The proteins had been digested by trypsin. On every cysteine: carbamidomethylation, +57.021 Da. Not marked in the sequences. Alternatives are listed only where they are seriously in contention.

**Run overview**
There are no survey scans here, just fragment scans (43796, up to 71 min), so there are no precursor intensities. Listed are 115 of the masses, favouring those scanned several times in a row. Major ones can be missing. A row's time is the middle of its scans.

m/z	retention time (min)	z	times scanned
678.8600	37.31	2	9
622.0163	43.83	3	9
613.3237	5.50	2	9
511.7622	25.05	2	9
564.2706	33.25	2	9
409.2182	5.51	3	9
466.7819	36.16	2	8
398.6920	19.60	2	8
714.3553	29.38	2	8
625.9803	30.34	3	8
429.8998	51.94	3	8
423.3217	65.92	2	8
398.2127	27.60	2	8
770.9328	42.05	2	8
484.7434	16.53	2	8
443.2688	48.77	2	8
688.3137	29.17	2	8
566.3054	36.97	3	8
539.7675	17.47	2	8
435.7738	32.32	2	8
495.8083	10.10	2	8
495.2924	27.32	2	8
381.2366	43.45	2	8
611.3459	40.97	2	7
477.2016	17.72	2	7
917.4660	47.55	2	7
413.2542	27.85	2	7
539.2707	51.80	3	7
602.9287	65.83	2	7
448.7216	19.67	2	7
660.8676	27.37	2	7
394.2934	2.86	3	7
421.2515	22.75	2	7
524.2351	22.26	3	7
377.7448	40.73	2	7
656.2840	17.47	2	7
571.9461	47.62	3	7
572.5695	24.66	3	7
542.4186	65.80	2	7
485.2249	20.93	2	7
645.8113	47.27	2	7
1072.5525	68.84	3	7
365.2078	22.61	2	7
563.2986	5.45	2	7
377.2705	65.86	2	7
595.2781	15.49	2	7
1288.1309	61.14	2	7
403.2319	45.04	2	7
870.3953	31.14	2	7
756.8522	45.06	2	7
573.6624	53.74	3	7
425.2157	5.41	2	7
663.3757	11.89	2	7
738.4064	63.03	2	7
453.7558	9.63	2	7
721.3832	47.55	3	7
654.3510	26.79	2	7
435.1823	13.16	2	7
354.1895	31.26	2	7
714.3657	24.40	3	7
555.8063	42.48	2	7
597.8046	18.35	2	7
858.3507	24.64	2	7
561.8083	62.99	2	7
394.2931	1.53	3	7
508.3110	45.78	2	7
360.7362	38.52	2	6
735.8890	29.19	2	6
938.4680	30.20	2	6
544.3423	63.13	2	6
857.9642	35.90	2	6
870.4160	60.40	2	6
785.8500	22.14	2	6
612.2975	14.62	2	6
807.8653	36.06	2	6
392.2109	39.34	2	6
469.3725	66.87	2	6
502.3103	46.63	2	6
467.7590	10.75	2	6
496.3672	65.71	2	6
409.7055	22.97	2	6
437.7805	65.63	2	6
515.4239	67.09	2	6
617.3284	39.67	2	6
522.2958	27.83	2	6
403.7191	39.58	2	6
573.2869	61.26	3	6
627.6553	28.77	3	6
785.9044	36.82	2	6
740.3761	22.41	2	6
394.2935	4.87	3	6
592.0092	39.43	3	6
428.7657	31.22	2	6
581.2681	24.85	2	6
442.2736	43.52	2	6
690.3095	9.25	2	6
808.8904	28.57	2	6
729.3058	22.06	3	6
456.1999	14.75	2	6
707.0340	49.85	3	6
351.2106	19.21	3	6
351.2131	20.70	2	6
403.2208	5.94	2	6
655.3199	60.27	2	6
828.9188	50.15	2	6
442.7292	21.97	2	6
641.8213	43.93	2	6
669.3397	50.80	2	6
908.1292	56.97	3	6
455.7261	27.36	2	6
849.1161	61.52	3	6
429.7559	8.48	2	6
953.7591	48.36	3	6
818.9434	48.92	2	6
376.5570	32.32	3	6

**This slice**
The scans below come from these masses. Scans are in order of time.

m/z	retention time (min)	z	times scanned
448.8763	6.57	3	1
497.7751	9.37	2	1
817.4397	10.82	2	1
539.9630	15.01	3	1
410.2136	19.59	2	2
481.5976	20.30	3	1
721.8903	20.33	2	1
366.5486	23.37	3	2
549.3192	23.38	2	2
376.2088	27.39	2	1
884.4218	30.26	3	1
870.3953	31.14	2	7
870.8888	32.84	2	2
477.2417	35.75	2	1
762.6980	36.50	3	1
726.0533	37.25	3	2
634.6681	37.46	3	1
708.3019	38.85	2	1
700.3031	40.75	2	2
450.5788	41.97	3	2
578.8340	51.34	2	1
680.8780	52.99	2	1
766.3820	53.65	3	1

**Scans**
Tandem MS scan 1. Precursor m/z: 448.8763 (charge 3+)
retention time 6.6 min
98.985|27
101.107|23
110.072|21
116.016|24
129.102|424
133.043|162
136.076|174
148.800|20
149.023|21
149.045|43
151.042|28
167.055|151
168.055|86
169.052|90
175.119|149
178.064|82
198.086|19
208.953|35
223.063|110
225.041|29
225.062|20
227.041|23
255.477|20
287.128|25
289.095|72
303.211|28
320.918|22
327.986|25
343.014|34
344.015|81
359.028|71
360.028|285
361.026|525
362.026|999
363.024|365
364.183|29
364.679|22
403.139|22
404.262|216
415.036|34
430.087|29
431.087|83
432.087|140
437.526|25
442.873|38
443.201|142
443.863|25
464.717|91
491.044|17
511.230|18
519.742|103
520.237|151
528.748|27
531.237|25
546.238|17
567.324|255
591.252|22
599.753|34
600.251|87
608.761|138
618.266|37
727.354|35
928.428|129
Sequences that fit:
- KCQGGSCYTKR	0.99
Marked peaks: 175.119 -> y1 | 303.211 -> y2 | 404.262 -> y3 | 567.324 -> y4 | 727.354 -> y5 | 364.183 -> y5^2+ | 928.428 -> y8 | 464.717 -> y8^2+ | 528.748 -> y9^2+ | 608.761 -> y10^2+ | 531.237 -> b5 | 618.266 -> b6 | 519.742 -> y9-H2O^2+ | 520.237 -> y9-NH3^2+ | 599.753 -> y10-H2O^2+ | 600.251 -> b6-H2O | 101.107 -> a1 | 442.873 -> p-H2O^3+ | 443.201 -> p-NH3^3+ | 403.139 -> internal-CQGG | 133.043 -> Imm-C(cam) | 136.076 -> Imm-Y

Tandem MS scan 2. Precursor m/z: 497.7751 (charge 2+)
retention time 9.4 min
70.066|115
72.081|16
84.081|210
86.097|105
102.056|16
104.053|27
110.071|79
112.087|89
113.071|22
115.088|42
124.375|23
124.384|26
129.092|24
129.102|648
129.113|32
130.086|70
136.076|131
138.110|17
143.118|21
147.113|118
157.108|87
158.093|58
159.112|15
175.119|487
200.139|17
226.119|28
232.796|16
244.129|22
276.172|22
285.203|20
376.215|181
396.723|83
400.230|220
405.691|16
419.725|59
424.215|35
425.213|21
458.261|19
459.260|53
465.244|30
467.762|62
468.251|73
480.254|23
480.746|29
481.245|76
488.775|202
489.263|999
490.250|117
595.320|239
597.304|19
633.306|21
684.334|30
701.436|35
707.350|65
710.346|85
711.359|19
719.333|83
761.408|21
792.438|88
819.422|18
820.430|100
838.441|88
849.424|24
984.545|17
Sequences that fit:
- RKDGSYIR	0.70
Marked peaks: 175.119 -> y1 | 595.320 -> y5 | 710.346 -> y6 | 838.441 -> y7 | 419.725 -> y7^2+ | 285.203 -> b2 | 400.230 -> b3 | 707.350 -> b6 | 820.430 -> b7 | 157.108 -> y1-H2O | 158.093 -> y1-NH3 | 129.113 -> a1 | 792.438 -> a7 | 488.775 -> p-H2O^2+ | 489.263 -> p-NH3^2+ | 244.129 -> internal-KD | 84.081 -> Imm-K-NH3 | 86.097 -> Imm-L/I | 112.087 -> Imm-R-NH3 | 136.076 -> Imm-Y

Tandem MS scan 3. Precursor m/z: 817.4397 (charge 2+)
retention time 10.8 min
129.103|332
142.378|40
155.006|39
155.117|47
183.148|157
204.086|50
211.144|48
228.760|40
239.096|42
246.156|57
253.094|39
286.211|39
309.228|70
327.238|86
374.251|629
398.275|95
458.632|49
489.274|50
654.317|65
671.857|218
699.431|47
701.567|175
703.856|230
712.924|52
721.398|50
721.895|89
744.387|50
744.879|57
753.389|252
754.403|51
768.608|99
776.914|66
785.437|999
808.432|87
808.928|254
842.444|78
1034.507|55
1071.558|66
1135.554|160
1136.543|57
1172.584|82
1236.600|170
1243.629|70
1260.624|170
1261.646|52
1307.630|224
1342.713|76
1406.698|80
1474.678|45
Sequences that fit:
- KVVATTQM[Oxidation]QAADARK	0.99
Marked peaks: 374.251 -> y3 | 489.274 -> y4 | 1034.507 -> y9 | 1135.554 -> y10 | 1236.600 -> y11 | 1307.630 -> y12 | 654.317 -> y12^2+ | 1406.698 -> y13 | 703.856 -> y13^2+ | 753.389 -> y14^2+ | 327.238 -> b3 | 398.275 -> b4 | 1260.624 -> b12 | 744.387 -> b14^2+ | 129.103 -> y1-H2O | 842.444 -> y8-CH4SO | 1071.558 -> y10-CH4SO | 1243.629 -> y12-CH4SO | 1342.713 -> y13-CH4SO | 671.857 -> y13-CH4SO^2+ | 744.879 -> y14-NH3^2+ | 211.144 -> b2-NH3 | 309.228 -> b3-H2O | 785.437 -> p-CH4SO^2+ | 808.432 -> p-H2O^2+ | 808.928 -> p-NH3^2+

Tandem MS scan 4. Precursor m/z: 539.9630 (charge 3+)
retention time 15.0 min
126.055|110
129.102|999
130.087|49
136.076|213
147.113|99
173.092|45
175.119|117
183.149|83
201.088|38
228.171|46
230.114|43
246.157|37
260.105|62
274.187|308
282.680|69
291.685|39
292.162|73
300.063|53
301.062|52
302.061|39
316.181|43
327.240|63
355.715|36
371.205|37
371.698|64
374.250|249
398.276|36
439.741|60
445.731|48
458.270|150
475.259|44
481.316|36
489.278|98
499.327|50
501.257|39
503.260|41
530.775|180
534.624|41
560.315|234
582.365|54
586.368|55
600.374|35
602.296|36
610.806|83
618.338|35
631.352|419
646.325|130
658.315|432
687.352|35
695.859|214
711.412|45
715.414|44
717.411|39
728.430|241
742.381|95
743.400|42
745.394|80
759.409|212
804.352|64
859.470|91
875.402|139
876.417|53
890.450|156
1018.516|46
Against scan 3, the neutral mass is about 16.00 Da lighter. Recurring here: scan 3's b3, b4, y3 and y4. Moved by the same mass, divided by the ion's charge: scan 3's y9 to 1018.516, y12^2+ to 646.325, y13^2+ to 695.859, y14^2+ to 745.394.
Sequences that fit:
- KVVATTQMQAADARK	0.99
Marked peaks: 147.113 -> y1 | 374.250 -> y3 | 489.278 -> y4 | 560.315 -> y5 | 631.352 -> y6 | 316.181 -> y6^2+ | 759.409 -> y7 | 890.450 -> y8 | 445.731 -> y8^2+ | 1018.516 -> y9 | 610.806 -> y11^2+ | 646.325 -> y12^2+ | 695.859 -> y13^2+ | 745.394 -> y14^2+ | 228.171 -> b2 | 327.240 -> b3 | 398.276 -> b4 | 499.327 -> b5 | 600.374 -> b6 | 728.430 -> b7 | 859.470 -> b8 | 129.102 -> y1-H2O | 130.087 -> y1-NH3 | 742.381 -> y7-NH3 | 371.205 -> y7-H2O^2+ | 371.698 -> y7-NH3^2+ | 602.296 -> y11-NH3^2+ | 687.352 -> y13-NH3^2+ | 481.316 -> b5-H2O | 582.365 -> b6-H2O | 291.685 -> b6-H2O^2+ | 711.412 -> b7-NH3 | 355.715 -> b7-H2O^2+ | 173.092 -> internal-AT | 230.114 -> internal-TQ | 260.105 -> internal-QM

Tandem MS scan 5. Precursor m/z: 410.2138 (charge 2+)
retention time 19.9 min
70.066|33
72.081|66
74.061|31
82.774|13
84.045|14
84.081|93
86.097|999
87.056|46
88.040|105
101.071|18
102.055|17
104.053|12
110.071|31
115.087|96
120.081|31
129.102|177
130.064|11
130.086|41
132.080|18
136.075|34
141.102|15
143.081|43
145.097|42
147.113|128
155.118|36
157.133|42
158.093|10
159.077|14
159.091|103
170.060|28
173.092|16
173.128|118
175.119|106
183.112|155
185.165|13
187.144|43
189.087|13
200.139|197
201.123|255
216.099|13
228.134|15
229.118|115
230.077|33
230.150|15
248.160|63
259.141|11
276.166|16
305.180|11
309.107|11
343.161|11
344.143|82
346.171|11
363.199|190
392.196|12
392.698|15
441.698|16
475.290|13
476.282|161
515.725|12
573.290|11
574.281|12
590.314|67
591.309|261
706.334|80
Sequences that fit:
- LDDISTR	0.99
Marked peaks: 175.119 -> y1 | 276.166 -> y2 | 363.199 -> y3 | 476.282 -> y4 | 591.309 -> y5 | 706.334 -> y6 | 229.118 -> b2 | 344.143 -> b3 | 158.093 -> y1-NH3 | 259.141 -> y2-NH3 | 346.171 -> y3-NH3 | 574.281 -> y5-NH3 | 201.123 -> a2 | 189.087 -> internal-ST | 74.061 -> Imm-T | 86.097 -> Imm-L/I | 88.040 -> Imm-D

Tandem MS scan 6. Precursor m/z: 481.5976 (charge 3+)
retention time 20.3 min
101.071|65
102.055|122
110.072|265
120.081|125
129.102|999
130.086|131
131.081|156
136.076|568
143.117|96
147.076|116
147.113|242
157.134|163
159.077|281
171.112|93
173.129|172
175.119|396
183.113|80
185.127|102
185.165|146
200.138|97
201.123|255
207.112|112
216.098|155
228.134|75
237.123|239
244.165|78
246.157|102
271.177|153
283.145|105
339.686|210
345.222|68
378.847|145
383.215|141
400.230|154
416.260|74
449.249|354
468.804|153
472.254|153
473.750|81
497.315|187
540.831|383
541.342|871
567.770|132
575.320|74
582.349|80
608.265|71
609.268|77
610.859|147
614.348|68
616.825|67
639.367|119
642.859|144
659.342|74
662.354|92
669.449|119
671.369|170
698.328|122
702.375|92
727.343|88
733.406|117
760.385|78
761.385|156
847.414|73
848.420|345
Sequences that fit:
- TGGM[Oxidation]SGPAVKPVAVR	0.99
Marked peaks: 175.119 -> y1 | 345.222 -> y3 | 541.342 -> y5 | 271.177 -> y5^2+ | 468.804 -> y9^2+ | 497.315 -> y10^2+ | 540.831 -> y11^2+ | 614.348 -> y12^2+ | 642.859 -> y13^2+ | 671.369 -> y14^2+ | 159.077 -> b2 | 216.098 -> b3 | 582.349 -> y12-CH4SO^2+ | 610.859 -> y13-CH4SO^2+ | 639.367 -> y14-CH4SO^2+ | 131.081 -> a2

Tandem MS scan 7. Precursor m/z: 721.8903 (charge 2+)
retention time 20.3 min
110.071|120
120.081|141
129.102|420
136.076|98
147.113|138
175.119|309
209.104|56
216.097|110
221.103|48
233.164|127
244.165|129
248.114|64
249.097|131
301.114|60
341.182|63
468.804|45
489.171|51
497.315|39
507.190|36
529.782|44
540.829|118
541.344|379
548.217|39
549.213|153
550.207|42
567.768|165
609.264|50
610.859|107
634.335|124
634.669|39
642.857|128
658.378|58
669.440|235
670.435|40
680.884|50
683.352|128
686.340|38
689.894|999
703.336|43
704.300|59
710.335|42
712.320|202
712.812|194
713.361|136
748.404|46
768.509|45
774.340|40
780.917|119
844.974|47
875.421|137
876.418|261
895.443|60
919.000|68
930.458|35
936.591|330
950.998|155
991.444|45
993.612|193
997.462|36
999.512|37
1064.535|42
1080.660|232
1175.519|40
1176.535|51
The same neutral mass as scan 6, at another charge and at about the same time. Shared peaks include scan 6's b3, y1, y5, y9^2+, y10^2+, y11^2+ and y13^2+.
Sequences that fit:
- TGGM[Oxidation]SGPAVKPVAVR	0.99
Marked peaks: 175.119 -> y1 | 541.344 -> y5 | 669.440 -> y6 | 768.509 -> y7 | 936.591 -> y9 | 468.804 -> y9^2+ | 993.612 -> y10 | 497.315 -> y10^2+ | 1080.660 -> y11 | 540.829 -> y11^2+ | 642.857 -> y13^2+ | 216.097 -> b3 | 507.190 -> b6 | 774.340 -> b9 | 610.859 -> y13-CH4SO^2+ | 634.335 -> y13-NH3^2+ | 489.171 -> b6-H2O | 689.894 -> p-CH4SO^2+

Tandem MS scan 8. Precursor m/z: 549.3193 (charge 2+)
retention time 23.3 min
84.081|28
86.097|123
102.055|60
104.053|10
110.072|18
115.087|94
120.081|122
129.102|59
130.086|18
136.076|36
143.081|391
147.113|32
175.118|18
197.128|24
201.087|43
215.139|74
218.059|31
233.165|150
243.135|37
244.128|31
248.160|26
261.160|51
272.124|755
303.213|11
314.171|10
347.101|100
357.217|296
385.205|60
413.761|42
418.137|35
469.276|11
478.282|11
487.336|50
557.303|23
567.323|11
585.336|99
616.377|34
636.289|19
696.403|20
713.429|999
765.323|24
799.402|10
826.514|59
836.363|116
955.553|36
Sequences that fit:
- AAEIPEAIRK	0.99
Marked peaks: 147.113 -> y1 | 303.213 -> y2 | 487.336 -> y4 | 616.377 -> y5 | 713.429 -> y6 | 357.217 -> y6^2+ | 826.514 -> y7 | 413.761 -> y7^2+ | 955.553 -> y8 | 478.282 -> y8^2+ | 143.081 -> b2 | 272.124 -> b3 | 385.205 -> b4 | 129.102 -> y1-H2O | 130.086 -> y1-NH3 | 696.403 -> y6-NH3 | 469.276 -> y8-H2O^2+ | 115.087 -> a2 | 244.128 -> a3 | 201.087 -> internal-AE | 215.139 -> internal-EI-CO | 243.135 -> internal-EI | 314.171 -> internal-AEI | 567.323 -> internal-PEAIR | 84.081 -> Imm-K-NH3 | 86.097 -> Imm-L/I | 102.055 -> Imm-E

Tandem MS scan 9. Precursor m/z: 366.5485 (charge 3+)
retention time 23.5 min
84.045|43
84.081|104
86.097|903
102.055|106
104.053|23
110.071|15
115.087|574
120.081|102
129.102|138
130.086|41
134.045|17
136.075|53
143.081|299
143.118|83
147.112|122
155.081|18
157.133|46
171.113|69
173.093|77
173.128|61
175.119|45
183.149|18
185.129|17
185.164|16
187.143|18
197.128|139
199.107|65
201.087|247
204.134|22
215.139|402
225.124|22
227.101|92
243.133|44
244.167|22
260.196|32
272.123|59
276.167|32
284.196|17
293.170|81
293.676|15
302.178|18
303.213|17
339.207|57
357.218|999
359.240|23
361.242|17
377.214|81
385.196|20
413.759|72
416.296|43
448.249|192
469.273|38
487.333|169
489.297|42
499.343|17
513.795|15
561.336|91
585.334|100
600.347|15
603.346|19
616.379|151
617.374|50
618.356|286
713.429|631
Same neutral mass as scan 8, in a different charge state and at about the same time. The peaks in common include scan 8's b3, y1, y2, y4, y5, y6, y6^2+ and y7^2+.
Sequences that fit:
- AAEIPEAIRK	0.99
Marked peaks: 147.112 -> y1 | 303.213 -> y2 | 416.296 -> y3 | 487.333 -> y4 | 244.167 -> y4^2+ | 616.379 -> y5 | 713.429 -> y6 | 357.218 -> y6^2+ | 413.759 -> y7^2+ | 513.795 -> y9^2+ | 143.081 -> b2 | 272.123 -> b3 | 129.102 -> y1-H2O | 130.086 -> y1-NH3 | 469.273 -> y8-H2O^2+ | 115.087 -> a2 | 157.133 -> internal-AI-CO | 173.093 -> internal-AE-CO | 185.129 -> internal-AI | 199.107 -> internal-PE-CO | 201.087 -> internal-AE | 215.139 -> internal-EI-CO | 225.124 -> internal-EI-H2O | 227.101 -> internal-PE | 243.133 -> internal-EI | 84.045 -> Imm-E-H2O | 84.081 -> Imm-K-NH3 | 86.097 -> Imm-L/I | 102.055 -> Imm-E

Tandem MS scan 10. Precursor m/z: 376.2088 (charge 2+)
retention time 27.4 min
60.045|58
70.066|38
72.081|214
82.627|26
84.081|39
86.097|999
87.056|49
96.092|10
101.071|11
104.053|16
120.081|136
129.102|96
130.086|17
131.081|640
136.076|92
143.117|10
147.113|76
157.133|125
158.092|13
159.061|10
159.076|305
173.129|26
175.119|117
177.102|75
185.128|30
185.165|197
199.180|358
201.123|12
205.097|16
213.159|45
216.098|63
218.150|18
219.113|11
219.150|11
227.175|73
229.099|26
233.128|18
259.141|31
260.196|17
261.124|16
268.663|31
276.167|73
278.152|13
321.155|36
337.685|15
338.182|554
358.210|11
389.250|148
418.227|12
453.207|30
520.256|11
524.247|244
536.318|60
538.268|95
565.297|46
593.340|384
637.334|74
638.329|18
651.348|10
Sequences that fit:
- SAGFLTR	0.75
Marked peaks: 175.119 -> y1 | 276.167 -> y2 | 389.250 -> y3 | 536.318 -> y4 | 268.663 -> y4^2+ | 593.340 -> y5 | 159.076 -> b2 | 216.098 -> b3 | 158.092 -> y1-NH3 | 259.141 -> y2-NH3 | 60.045 -> a1 | 131.081 -> a2 | 177.102 -> internal-GF-CO | 205.097 -> internal-GF | 86.097 -> Imm-L/I | 120.081 -> Imm-F

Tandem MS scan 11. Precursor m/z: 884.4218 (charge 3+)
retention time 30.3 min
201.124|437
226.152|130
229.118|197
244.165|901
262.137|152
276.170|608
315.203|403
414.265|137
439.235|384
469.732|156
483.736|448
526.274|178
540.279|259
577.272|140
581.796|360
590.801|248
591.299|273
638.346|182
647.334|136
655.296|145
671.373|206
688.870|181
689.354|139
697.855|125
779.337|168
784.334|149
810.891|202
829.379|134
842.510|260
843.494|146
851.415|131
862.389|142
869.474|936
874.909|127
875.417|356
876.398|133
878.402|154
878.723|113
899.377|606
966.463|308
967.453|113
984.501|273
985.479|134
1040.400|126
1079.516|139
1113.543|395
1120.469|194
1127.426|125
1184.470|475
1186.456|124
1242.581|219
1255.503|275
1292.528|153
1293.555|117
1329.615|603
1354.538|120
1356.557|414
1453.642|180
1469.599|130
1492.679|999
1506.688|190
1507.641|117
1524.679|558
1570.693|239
Sequences that fit:
- DLGTGKEQHITITAGSNM[Oxidation]SDSDIDK at M+2	0.90
Marked peaks: 262.137 -> y2 | 577.272 -> y5 | 779.337 -> y7 | 1040.400 -> y9 | 1184.470 -> y11 | 1255.503 -> y12 | 1356.557 -> y13 | 1570.693 -> y15 | 229.118 -> b2 | 966.463 -> b9 | 483.736 -> b9^2+ | 540.279 -> b10^2+ | 590.801 -> b11^2+ | 647.334 -> b12^2+ | 697.855 -> b13^2+ | 1120.469 -> y11-CH4SO | 1506.688 -> y15-CH4SO | 581.796 -> b11-H2O^2+ | 638.346 -> b12-H2O^2+ | 688.870 -> b13-H2O^2+ | 689.354 -> b13-NH3^2+ | 201.124 -> a2 | 591.299 -> b11^2+ iso1

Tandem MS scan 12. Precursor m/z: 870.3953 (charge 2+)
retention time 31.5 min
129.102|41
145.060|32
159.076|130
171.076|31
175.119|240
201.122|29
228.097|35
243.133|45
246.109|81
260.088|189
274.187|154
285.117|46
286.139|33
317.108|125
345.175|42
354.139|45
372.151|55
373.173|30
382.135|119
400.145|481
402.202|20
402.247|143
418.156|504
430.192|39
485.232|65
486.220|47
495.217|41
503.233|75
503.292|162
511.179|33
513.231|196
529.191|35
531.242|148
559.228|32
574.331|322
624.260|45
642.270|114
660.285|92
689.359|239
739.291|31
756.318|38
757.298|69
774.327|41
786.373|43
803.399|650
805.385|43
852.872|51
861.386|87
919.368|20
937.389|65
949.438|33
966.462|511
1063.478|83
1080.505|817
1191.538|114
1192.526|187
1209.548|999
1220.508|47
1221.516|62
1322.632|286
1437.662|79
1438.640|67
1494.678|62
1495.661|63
Sequences that fit:
- TGSGDIENYNDATQVR	0.99
Marked peaks: 175.119 -> y1 | 274.187 -> y2 | 402.247 -> y3 | 503.292 -> y4 | 574.331 -> y5 | 689.359 -> y6 | 803.399 -> y7 | 966.462 -> y8 | 1080.505 -> y9 | 1209.548 -> y10 | 1322.632 -> y11 | 1437.662 -> y12 | 1494.678 -> y13 | 159.076 -> b2 | 246.109 -> b3 | 418.156 -> b5 | 531.242 -> b6 | 660.285 -> b7 | 774.327 -> b8 | 937.389 -> b9 | 786.373 -> y7-NH3 | 949.438 -> y8-NH3 | 1063.478 -> y9-NH3 | 1191.538 -> y10-H2O | 1192.526 -> y10-NH3 | 228.097 -> b3-H2O | 285.117 -> b4-H2O | 400.145 -> b5-H2O | 513.231 -> b6-H2O | 642.270 -> b7-H2O | 756.318 -> b8-H2O | 757.298 -> b8-NH3 | 861.386 -> p-H2O^2+ | 145.060 -> internal-GS | 243.133 -> internal-IE | 260.088 -> internal-SGD | 286.139 -> internal-GDI | 317.108 -> internal-GSGD | 373.173 -> internal-SGDI

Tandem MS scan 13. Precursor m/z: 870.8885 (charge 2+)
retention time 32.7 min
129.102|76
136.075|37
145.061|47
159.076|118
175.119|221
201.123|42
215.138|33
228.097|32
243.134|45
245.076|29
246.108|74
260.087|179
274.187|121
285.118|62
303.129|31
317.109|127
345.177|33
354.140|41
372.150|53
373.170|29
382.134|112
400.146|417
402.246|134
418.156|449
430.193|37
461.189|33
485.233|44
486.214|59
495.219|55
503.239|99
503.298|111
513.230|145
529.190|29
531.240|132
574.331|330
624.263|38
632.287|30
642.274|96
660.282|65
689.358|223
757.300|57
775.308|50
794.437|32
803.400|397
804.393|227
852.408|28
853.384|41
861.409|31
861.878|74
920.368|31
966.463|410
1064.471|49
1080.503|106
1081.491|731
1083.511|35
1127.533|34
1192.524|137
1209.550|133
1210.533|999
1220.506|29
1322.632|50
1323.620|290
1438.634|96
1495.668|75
Compared with scan 12, this peptide measures about 0.99 Da heavier. The peaks in common include scan 12's y1, y2, y3, y4, y5, y6, y7 and y8. Moved by the same mass: that scan's b8 to 775.308, y9 to 1081.491, y10 to 1210.533, y11 to 1323.620, y12 to 1438.634.
Sequences that fit:
- TGSGDIEN[Deamidated]YNDATQVR	0.99
Marked peaks: 175.119 -> y1 | 274.187 -> y2 | 402.246 -> y3 | 503.298 -> y4 | 574.331 -> y5 | 689.358 -> y6 | 803.400 -> y7 | 966.463 -> y8 | 1081.491 -> y9 | 1210.533 -> y10 | 1323.620 -> y11 | 1438.634 -> y12 | 1495.668 -> y13 | 159.076 -> b2 | 246.108 -> b3 | 303.129 -> b4 | 418.156 -> b5 | 531.240 -> b6 | 660.282 -> b7 | 775.308 -> b8 | 1064.471 -> y9-NH3 | 1192.524 -> y10-H2O | 228.097 -> b3-H2O | 285.118 -> b4-H2O | 400.146 -> b5-H2O | 513.230 -> b6-H2O | 642.274 -> b7-H2O | 757.300 -> b8-H2O | 920.368 -> b9-H2O | 632.287 -> a7 | 861.878 -> p-H2O^2+ | 145.061 -> internal-GS | 215.138 -> internal-IE-CO | 243.134 -> internal-IE | 245.076 -> internal-EN[Deamidated] | 260.087 -> internal-SGD | 317.109 -> internal-GSGD | 373.170 -> internal-SGDI | 136.075 -> Imm-Y

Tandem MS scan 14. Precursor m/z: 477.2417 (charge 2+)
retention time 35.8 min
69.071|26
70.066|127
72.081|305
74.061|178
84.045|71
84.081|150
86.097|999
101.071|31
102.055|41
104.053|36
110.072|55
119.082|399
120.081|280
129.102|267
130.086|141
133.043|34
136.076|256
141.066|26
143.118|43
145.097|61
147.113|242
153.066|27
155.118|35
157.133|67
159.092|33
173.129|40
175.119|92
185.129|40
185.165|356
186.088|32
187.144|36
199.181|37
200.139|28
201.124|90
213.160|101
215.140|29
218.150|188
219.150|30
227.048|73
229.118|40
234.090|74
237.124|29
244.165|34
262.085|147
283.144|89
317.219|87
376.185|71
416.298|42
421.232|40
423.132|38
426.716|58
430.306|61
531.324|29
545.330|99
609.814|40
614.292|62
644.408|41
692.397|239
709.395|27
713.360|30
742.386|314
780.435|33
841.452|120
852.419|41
Sequences that fit:
- TCFDIVAK	0.99
Marked peaks: 147.113 -> y1 | 218.150 -> y2 | 317.219 -> y3 | 430.306 -> y4 | 545.330 -> y5 | 692.397 -> y6 | 852.419 -> y7 | 426.716 -> y7^2+ | 262.085 -> b2 | 129.102 -> y1-H2O | 130.086 -> y1-NH3 | 200.139 -> y2-H2O | 201.124 -> y2-NH3 | 74.061 -> a1 | 234.090 -> a2 | 185.165 -> internal-IV-CO | 213.160 -> internal-IV | 229.118 -> internal-DI | 376.185 -> internal-FDI | 423.132 -> internal-CFD | 72.081 -> Imm-V | 84.081 -> Imm-K-NH3 | 86.097 -> Imm-L/I | 120.081 -> Imm-F | 133.043 -> Imm-C(cam)

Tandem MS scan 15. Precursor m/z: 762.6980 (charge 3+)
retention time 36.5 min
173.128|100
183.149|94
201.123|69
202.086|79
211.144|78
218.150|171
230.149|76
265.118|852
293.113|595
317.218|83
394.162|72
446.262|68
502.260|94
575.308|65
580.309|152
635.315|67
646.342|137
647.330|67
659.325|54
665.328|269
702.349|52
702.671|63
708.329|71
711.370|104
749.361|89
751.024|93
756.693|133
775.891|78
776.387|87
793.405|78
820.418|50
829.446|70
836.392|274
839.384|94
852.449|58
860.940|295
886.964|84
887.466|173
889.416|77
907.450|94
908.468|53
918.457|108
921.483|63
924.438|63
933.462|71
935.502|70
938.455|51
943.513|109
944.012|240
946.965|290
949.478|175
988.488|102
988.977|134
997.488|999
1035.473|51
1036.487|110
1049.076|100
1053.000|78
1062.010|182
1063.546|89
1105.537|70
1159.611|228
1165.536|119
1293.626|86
Sequences that fit:
- YETGDGIEKKEENFAEEVAK	0.50
- YETGDGLEKKEENFAEEVAK	0.50
These differ only by I and L, which have the same mass.
Marked peaks (top candidate): 218.150 -> y2 | 317.218 -> y3 | 446.262 -> y4 | 575.308 -> y5 | 646.342 -> y6 | 793.405 -> y7 | 907.450 -> y8 | 1036.487 -> y9 | 1165.536 -> y10 | 1293.626 -> y11 | 711.370 -> y12^2+ | 775.891 -> y13^2+ | 860.940 -> y15^2+ | 918.457 -> y16^2+ | 946.965 -> y17^2+ | 997.488 -> y18^2+ | 665.328 -> y18^3+ | 1062.010 -> y19^2+ | 293.113 -> b2 | 394.162 -> b3 | 201.123 -> y2-NH3 | 776.387 -> y7-NH3 | 938.455 -> y17-NH3^2+ | 988.488 -> y18-H2O^2+ | 988.977 -> y18-NH3^2+ | 1053.000 -> y19-H2O^2+ | 265.118 -> a2 | 756.693 -> p-H2O^3+

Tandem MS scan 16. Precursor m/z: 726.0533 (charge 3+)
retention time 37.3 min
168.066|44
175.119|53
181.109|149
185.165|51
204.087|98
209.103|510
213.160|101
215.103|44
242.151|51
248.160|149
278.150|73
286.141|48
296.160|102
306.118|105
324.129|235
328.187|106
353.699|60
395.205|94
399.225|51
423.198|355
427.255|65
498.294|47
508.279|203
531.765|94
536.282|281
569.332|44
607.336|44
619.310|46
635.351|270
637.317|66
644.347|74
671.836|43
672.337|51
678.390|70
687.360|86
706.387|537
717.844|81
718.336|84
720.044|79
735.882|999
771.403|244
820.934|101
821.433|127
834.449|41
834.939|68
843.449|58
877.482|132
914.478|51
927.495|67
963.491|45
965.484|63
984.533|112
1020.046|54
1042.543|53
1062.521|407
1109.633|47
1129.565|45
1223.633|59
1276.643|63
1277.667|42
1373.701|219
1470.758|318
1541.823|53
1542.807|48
Sequences that fit:
- HADVIVAPPTLPGRDEPYTK	0.99
Marked peaks: 248.160 -> y2 | 508.279 -> y4 | 637.317 -> y5 | 1062.521 -> y9 | 531.765 -> y9^2+ | 1276.643 -> y11 | 1373.701 -> y12 | 687.360 -> y12^2+ | 1470.758 -> y13 | 735.882 -> y13^2+ | 771.403 -> y14^2+ | 820.934 -> y15^2+ | 877.482 -> y16^2+ | 984.533 -> y18^2+ | 1020.046 -> y19^2+ | 209.103 -> b2 | 324.129 -> b3 | 423.198 -> b4 | 536.282 -> b5 | 635.351 -> b6 | 706.387 -> b7 | 353.699 -> b7^2+ | 834.939 -> b16^2+ | 619.310 -> y5-H2O | 306.118 -> b3-H2O | 181.109 -> a2 | 395.205 -> a4 | 678.390 -> a7 | 720.044 -> p-H2O^3+ | 185.165 -> internal-VI-CO | 213.160 -> internal-VI | 215.103 -> internal-DV | 278.150 -> internal-PPT-H2O | 286.141 -> internal-ADV | 296.160 -> internal-PPT | 328.187 -> internal-DVI | 399.225 -> internal-ADVI | 427.255 -> internal-DVIV | 821.433 -> y15^2+ iso1

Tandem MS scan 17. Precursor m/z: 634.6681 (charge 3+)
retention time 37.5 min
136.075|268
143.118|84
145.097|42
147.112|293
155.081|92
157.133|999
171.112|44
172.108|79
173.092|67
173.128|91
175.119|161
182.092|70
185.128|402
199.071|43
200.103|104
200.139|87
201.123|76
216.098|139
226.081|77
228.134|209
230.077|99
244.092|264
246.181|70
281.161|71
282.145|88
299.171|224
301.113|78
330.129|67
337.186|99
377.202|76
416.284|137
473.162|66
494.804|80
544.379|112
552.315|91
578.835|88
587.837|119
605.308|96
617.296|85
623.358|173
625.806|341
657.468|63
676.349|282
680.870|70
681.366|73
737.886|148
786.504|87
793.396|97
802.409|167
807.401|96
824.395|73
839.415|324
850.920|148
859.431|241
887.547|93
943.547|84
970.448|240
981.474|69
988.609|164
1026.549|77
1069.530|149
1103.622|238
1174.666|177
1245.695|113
Sequences that fit:
- ALNENDAADTTEIKGLVK	0.99
Marked peaks: 147.112 -> y1 | 246.181 -> y2 | 416.284 -> y4 | 544.379 -> y5 | 657.468 -> y6 | 786.504 -> y7 | 887.547 -> y8 | 988.609 -> y9 | 494.804 -> y9^2+ | 1103.622 -> y10 | 552.315 -> y10^2+ | 1174.666 -> y11 | 587.837 -> y11^2+ | 1245.695 -> y12 | 623.358 -> y12^2+ | 680.870 -> y13^2+ | 737.886 -> y14^2+ | 802.409 -> y15^2+ | 859.431 -> y16^2+ | 185.128 -> b2 | 299.171 -> b3 | 578.835 -> y11-H2O^2+ | 793.396 -> y15-H2O^2+ | 850.920 -> y16-NH3^2+ | 281.161 -> b3-H2O | 282.145 -> b3-NH3 | 157.133 -> a2 | 143.118 -> internal-GL-CO | 171.112 -> internal-GL | 200.139 -> internal-LN-CO | 216.098 -> internal-NE-CO | 226.081 -> internal-NE-H2O | 228.134 -> internal-LN | 230.077 -> internal-ND | 244.092 -> internal-NE | 301.113 -> internal-NDA | 473.162 -> internal-NEND | 681.366 -> y13^2+ iso1

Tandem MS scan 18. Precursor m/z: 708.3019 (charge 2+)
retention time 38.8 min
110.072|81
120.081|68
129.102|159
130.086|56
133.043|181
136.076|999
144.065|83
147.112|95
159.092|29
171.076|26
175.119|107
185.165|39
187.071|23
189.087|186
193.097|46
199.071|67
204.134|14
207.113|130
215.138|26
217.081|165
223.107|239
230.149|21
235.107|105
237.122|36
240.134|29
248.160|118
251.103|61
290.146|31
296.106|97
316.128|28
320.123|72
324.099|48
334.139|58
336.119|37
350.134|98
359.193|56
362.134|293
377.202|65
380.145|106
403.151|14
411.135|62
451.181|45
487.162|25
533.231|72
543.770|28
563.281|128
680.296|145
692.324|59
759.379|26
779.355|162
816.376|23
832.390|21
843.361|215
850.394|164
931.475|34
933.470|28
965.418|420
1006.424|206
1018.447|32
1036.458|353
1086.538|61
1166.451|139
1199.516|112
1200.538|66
Sequences that fit: unknown

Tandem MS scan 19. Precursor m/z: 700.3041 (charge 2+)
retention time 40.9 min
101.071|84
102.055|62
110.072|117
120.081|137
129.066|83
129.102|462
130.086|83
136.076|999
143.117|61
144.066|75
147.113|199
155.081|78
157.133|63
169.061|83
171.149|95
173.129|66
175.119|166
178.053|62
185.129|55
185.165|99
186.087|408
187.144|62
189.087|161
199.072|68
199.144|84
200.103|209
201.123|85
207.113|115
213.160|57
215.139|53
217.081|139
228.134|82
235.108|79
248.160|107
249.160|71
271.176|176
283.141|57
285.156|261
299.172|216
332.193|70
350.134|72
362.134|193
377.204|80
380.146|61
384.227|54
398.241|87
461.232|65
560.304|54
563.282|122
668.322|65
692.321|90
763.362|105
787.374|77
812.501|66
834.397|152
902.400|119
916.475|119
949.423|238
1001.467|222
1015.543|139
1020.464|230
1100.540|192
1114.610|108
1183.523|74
Sequences that fit:
- DTYADAAEWETK	0.99
Marked peaks: 147.113 -> y1 | 248.160 -> y2 | 377.204 -> y3 | 563.282 -> y4 | 692.321 -> y5 | 763.362 -> y6 | 834.397 -> y7 | 949.423 -> y8 | 1020.464 -> y9 | 1183.523 -> y10 | 217.081 -> b2 | 380.146 -> b3 | 129.102 -> y1-H2O | 130.086 -> y1-NH3 | 199.072 -> b2-H2O | 362.134 -> b3-H2O | 189.087 -> a2 | 350.134 -> internal-YAD | 102.055 -> Imm-E | 136.076 -> Imm-Y

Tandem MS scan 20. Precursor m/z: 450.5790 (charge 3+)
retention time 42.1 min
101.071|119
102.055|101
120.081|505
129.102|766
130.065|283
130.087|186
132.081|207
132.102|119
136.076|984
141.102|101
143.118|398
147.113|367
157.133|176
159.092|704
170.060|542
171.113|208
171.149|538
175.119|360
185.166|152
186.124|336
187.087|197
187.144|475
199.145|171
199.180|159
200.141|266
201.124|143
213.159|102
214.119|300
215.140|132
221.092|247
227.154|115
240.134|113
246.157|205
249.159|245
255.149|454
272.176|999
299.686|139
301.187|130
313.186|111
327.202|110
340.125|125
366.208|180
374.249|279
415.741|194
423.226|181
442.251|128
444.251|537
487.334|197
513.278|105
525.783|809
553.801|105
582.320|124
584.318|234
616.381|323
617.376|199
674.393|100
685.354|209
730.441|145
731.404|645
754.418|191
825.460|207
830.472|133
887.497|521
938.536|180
Sequences that fit:
- WLIAVTDFQTR	0.30
Marked peaks: 175.119 -> y1 | 525.783 -> y9^2+ | 582.320 -> y10^2+ | 272.176 -> a2 | 101.071 -> Imm-Q | 120.081 -> Imm-F | 159.092 -> Imm-W

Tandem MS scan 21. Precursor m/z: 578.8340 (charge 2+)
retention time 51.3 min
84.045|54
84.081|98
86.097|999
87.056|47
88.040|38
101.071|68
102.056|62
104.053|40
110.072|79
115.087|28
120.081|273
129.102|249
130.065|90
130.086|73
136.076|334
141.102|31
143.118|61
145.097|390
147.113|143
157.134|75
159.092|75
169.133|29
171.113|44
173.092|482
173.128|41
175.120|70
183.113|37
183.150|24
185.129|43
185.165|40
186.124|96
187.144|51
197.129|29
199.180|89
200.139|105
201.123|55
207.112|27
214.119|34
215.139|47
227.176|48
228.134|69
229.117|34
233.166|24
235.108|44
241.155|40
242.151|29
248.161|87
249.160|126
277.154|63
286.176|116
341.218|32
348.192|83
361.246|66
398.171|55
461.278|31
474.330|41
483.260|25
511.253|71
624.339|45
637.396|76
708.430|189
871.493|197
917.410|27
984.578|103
Sequences that fit:
- TALYAYLITK	0.99
Marked peaks: 147.113 -> y1 | 248.161 -> y2 | 361.246 -> y3 | 474.330 -> y4 | 637.396 -> y5 | 708.430 -> y6 | 871.493 -> y7 | 984.578 -> y8 | 173.092 -> b2 | 286.176 -> b3 | 129.102 -> y1-H2O | 130.086 -> y1-NH3 | 145.097 -> a2 | 157.134 -> internal-AL-CO | 185.129 -> internal-AL | 187.144 -> internal-IT-CO | 197.129 -> internal-IT-H2O | 199.180 -> internal-LI-CO | 207.112 -> internal-YA-CO | 215.139 -> internal-IT | 227.176 -> internal-LI | 235.108 -> internal-YA | 249.160 -> internal-LY-CO | 277.154 -> internal-LY | 348.192 -> internal-ALY | 398.171 -> internal-YAY | 461.278 -> internal-AYLI | 511.253 -> internal-LYAY | 84.081 -> Imm-K-NH3 | 86.097 -> Imm-L/I | 136.076 -> Imm-Y

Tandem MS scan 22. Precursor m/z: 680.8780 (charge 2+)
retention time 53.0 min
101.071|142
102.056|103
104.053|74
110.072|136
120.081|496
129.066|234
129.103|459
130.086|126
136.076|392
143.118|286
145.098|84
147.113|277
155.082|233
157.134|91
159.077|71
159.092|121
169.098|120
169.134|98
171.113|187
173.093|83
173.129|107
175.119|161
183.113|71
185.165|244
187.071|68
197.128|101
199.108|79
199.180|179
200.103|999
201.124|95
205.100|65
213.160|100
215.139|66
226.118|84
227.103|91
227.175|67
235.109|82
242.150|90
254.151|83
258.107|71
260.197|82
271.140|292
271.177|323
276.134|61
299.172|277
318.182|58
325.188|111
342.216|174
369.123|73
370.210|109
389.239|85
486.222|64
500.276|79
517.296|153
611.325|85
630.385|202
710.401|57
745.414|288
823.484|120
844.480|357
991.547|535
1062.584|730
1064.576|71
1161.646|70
Sequences that fit:
- GAAVAFVDIQELK	0.99
Marked peaks: 147.113 -> y1 | 260.197 -> y2 | 389.239 -> y3 | 517.296 -> y4 | 630.385 -> y5 | 745.414 -> y6 | 844.480 -> y7 | 991.547 -> y8 | 1062.584 -> y9 | 1161.646 -> y10 | 129.066 -> b2 | 200.103 -> b3 | 299.172 -> b4 | 370.210 -> b5 | 129.103 -> y1-H2O | 130.086 -> y1-NH3 | 500.276 -> y4-NH3 | 101.071 -> a2 | 271.177 -> a4 | 342.216 -> a5 | 143.118 -> internal-AV-CO | 171.113 -> internal-AV | 242.150 -> internal-IQ | 258.107 -> internal-QE | 318.182 -> internal-VAF | 486.222 -> internal-DIQE | 102.056 -> Imm-E | 120.081 -> Imm-F

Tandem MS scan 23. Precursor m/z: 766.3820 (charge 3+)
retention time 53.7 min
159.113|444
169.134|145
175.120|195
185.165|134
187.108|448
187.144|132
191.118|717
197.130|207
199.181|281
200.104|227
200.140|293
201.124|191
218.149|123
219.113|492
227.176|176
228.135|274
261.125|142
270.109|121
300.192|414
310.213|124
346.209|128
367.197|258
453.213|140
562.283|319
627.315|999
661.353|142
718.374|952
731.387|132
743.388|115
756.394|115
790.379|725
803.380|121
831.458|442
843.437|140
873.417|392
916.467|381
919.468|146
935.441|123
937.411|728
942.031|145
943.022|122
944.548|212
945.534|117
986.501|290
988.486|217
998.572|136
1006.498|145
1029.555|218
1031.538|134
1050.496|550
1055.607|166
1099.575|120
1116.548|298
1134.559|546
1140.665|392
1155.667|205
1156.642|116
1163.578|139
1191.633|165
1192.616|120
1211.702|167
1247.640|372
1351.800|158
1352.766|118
Sequences that fit:
- AFISIHSYSQLLM[Oxidation]YPYGYK	0.99
Marked peaks: 367.197 -> y3 | 627.315 -> y5 | 790.379 -> y6 | 937.411 -> y7 | 1050.496 -> y8 | 1163.578 -> y9 | 219.113 -> b2 | 756.394 -> b7 | 919.468 -> b8 | 1006.498 -> b9 | 1134.559 -> b10 | 1247.640 -> b11 | 873.417 -> y7-CH4SO | 986.501 -> y8-CH4SO | 1099.575 -> y9-CH4SO | 988.486 -> b9-H2O | 1116.548 -> b10-H2O | 191.118 -> a2

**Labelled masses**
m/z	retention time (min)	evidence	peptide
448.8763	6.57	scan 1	KCQGGSCYTKR
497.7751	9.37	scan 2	RKDGSYIR (uncertain)
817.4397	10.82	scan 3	KVVATTQM[Oxidation]QAADARK
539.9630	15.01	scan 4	KVVATTQMQAADARK
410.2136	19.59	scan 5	LDDISTR
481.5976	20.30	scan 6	TGGM[Oxidation]SGPAVKPVAVR
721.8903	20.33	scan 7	TGGM[Oxidation]SGPAVKPVAVR
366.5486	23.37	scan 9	AAEIPEAIRK
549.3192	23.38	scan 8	AAEIPEAIRK
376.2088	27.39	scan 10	SAGFLTR (uncertain)
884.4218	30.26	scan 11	DLGTGKEQHITITAGSNM[Oxidation]SDSDIDK at M+2
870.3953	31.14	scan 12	TGSGDIENYNDATQVR
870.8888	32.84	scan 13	TGSGDIEN[Deamidated]YNDATQVR
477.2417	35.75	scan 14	TCFDIVAK
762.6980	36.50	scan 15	YETGDGIEKKEENFAEEVAK (I or L uncertain)
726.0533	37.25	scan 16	HADVIVAPPTLPGRDEPYTK
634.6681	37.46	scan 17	ALNENDAADTTEIKGLVK
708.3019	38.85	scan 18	unlabelled
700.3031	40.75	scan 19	DTYADAAEWETK
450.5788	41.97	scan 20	WLIAVTDFQTR (only a guess)
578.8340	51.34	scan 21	TALYAYLITK
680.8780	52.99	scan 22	GAAVAFVDIQELK
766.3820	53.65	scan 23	AFISIHSYSQLLM[Oxidation]YPYGYK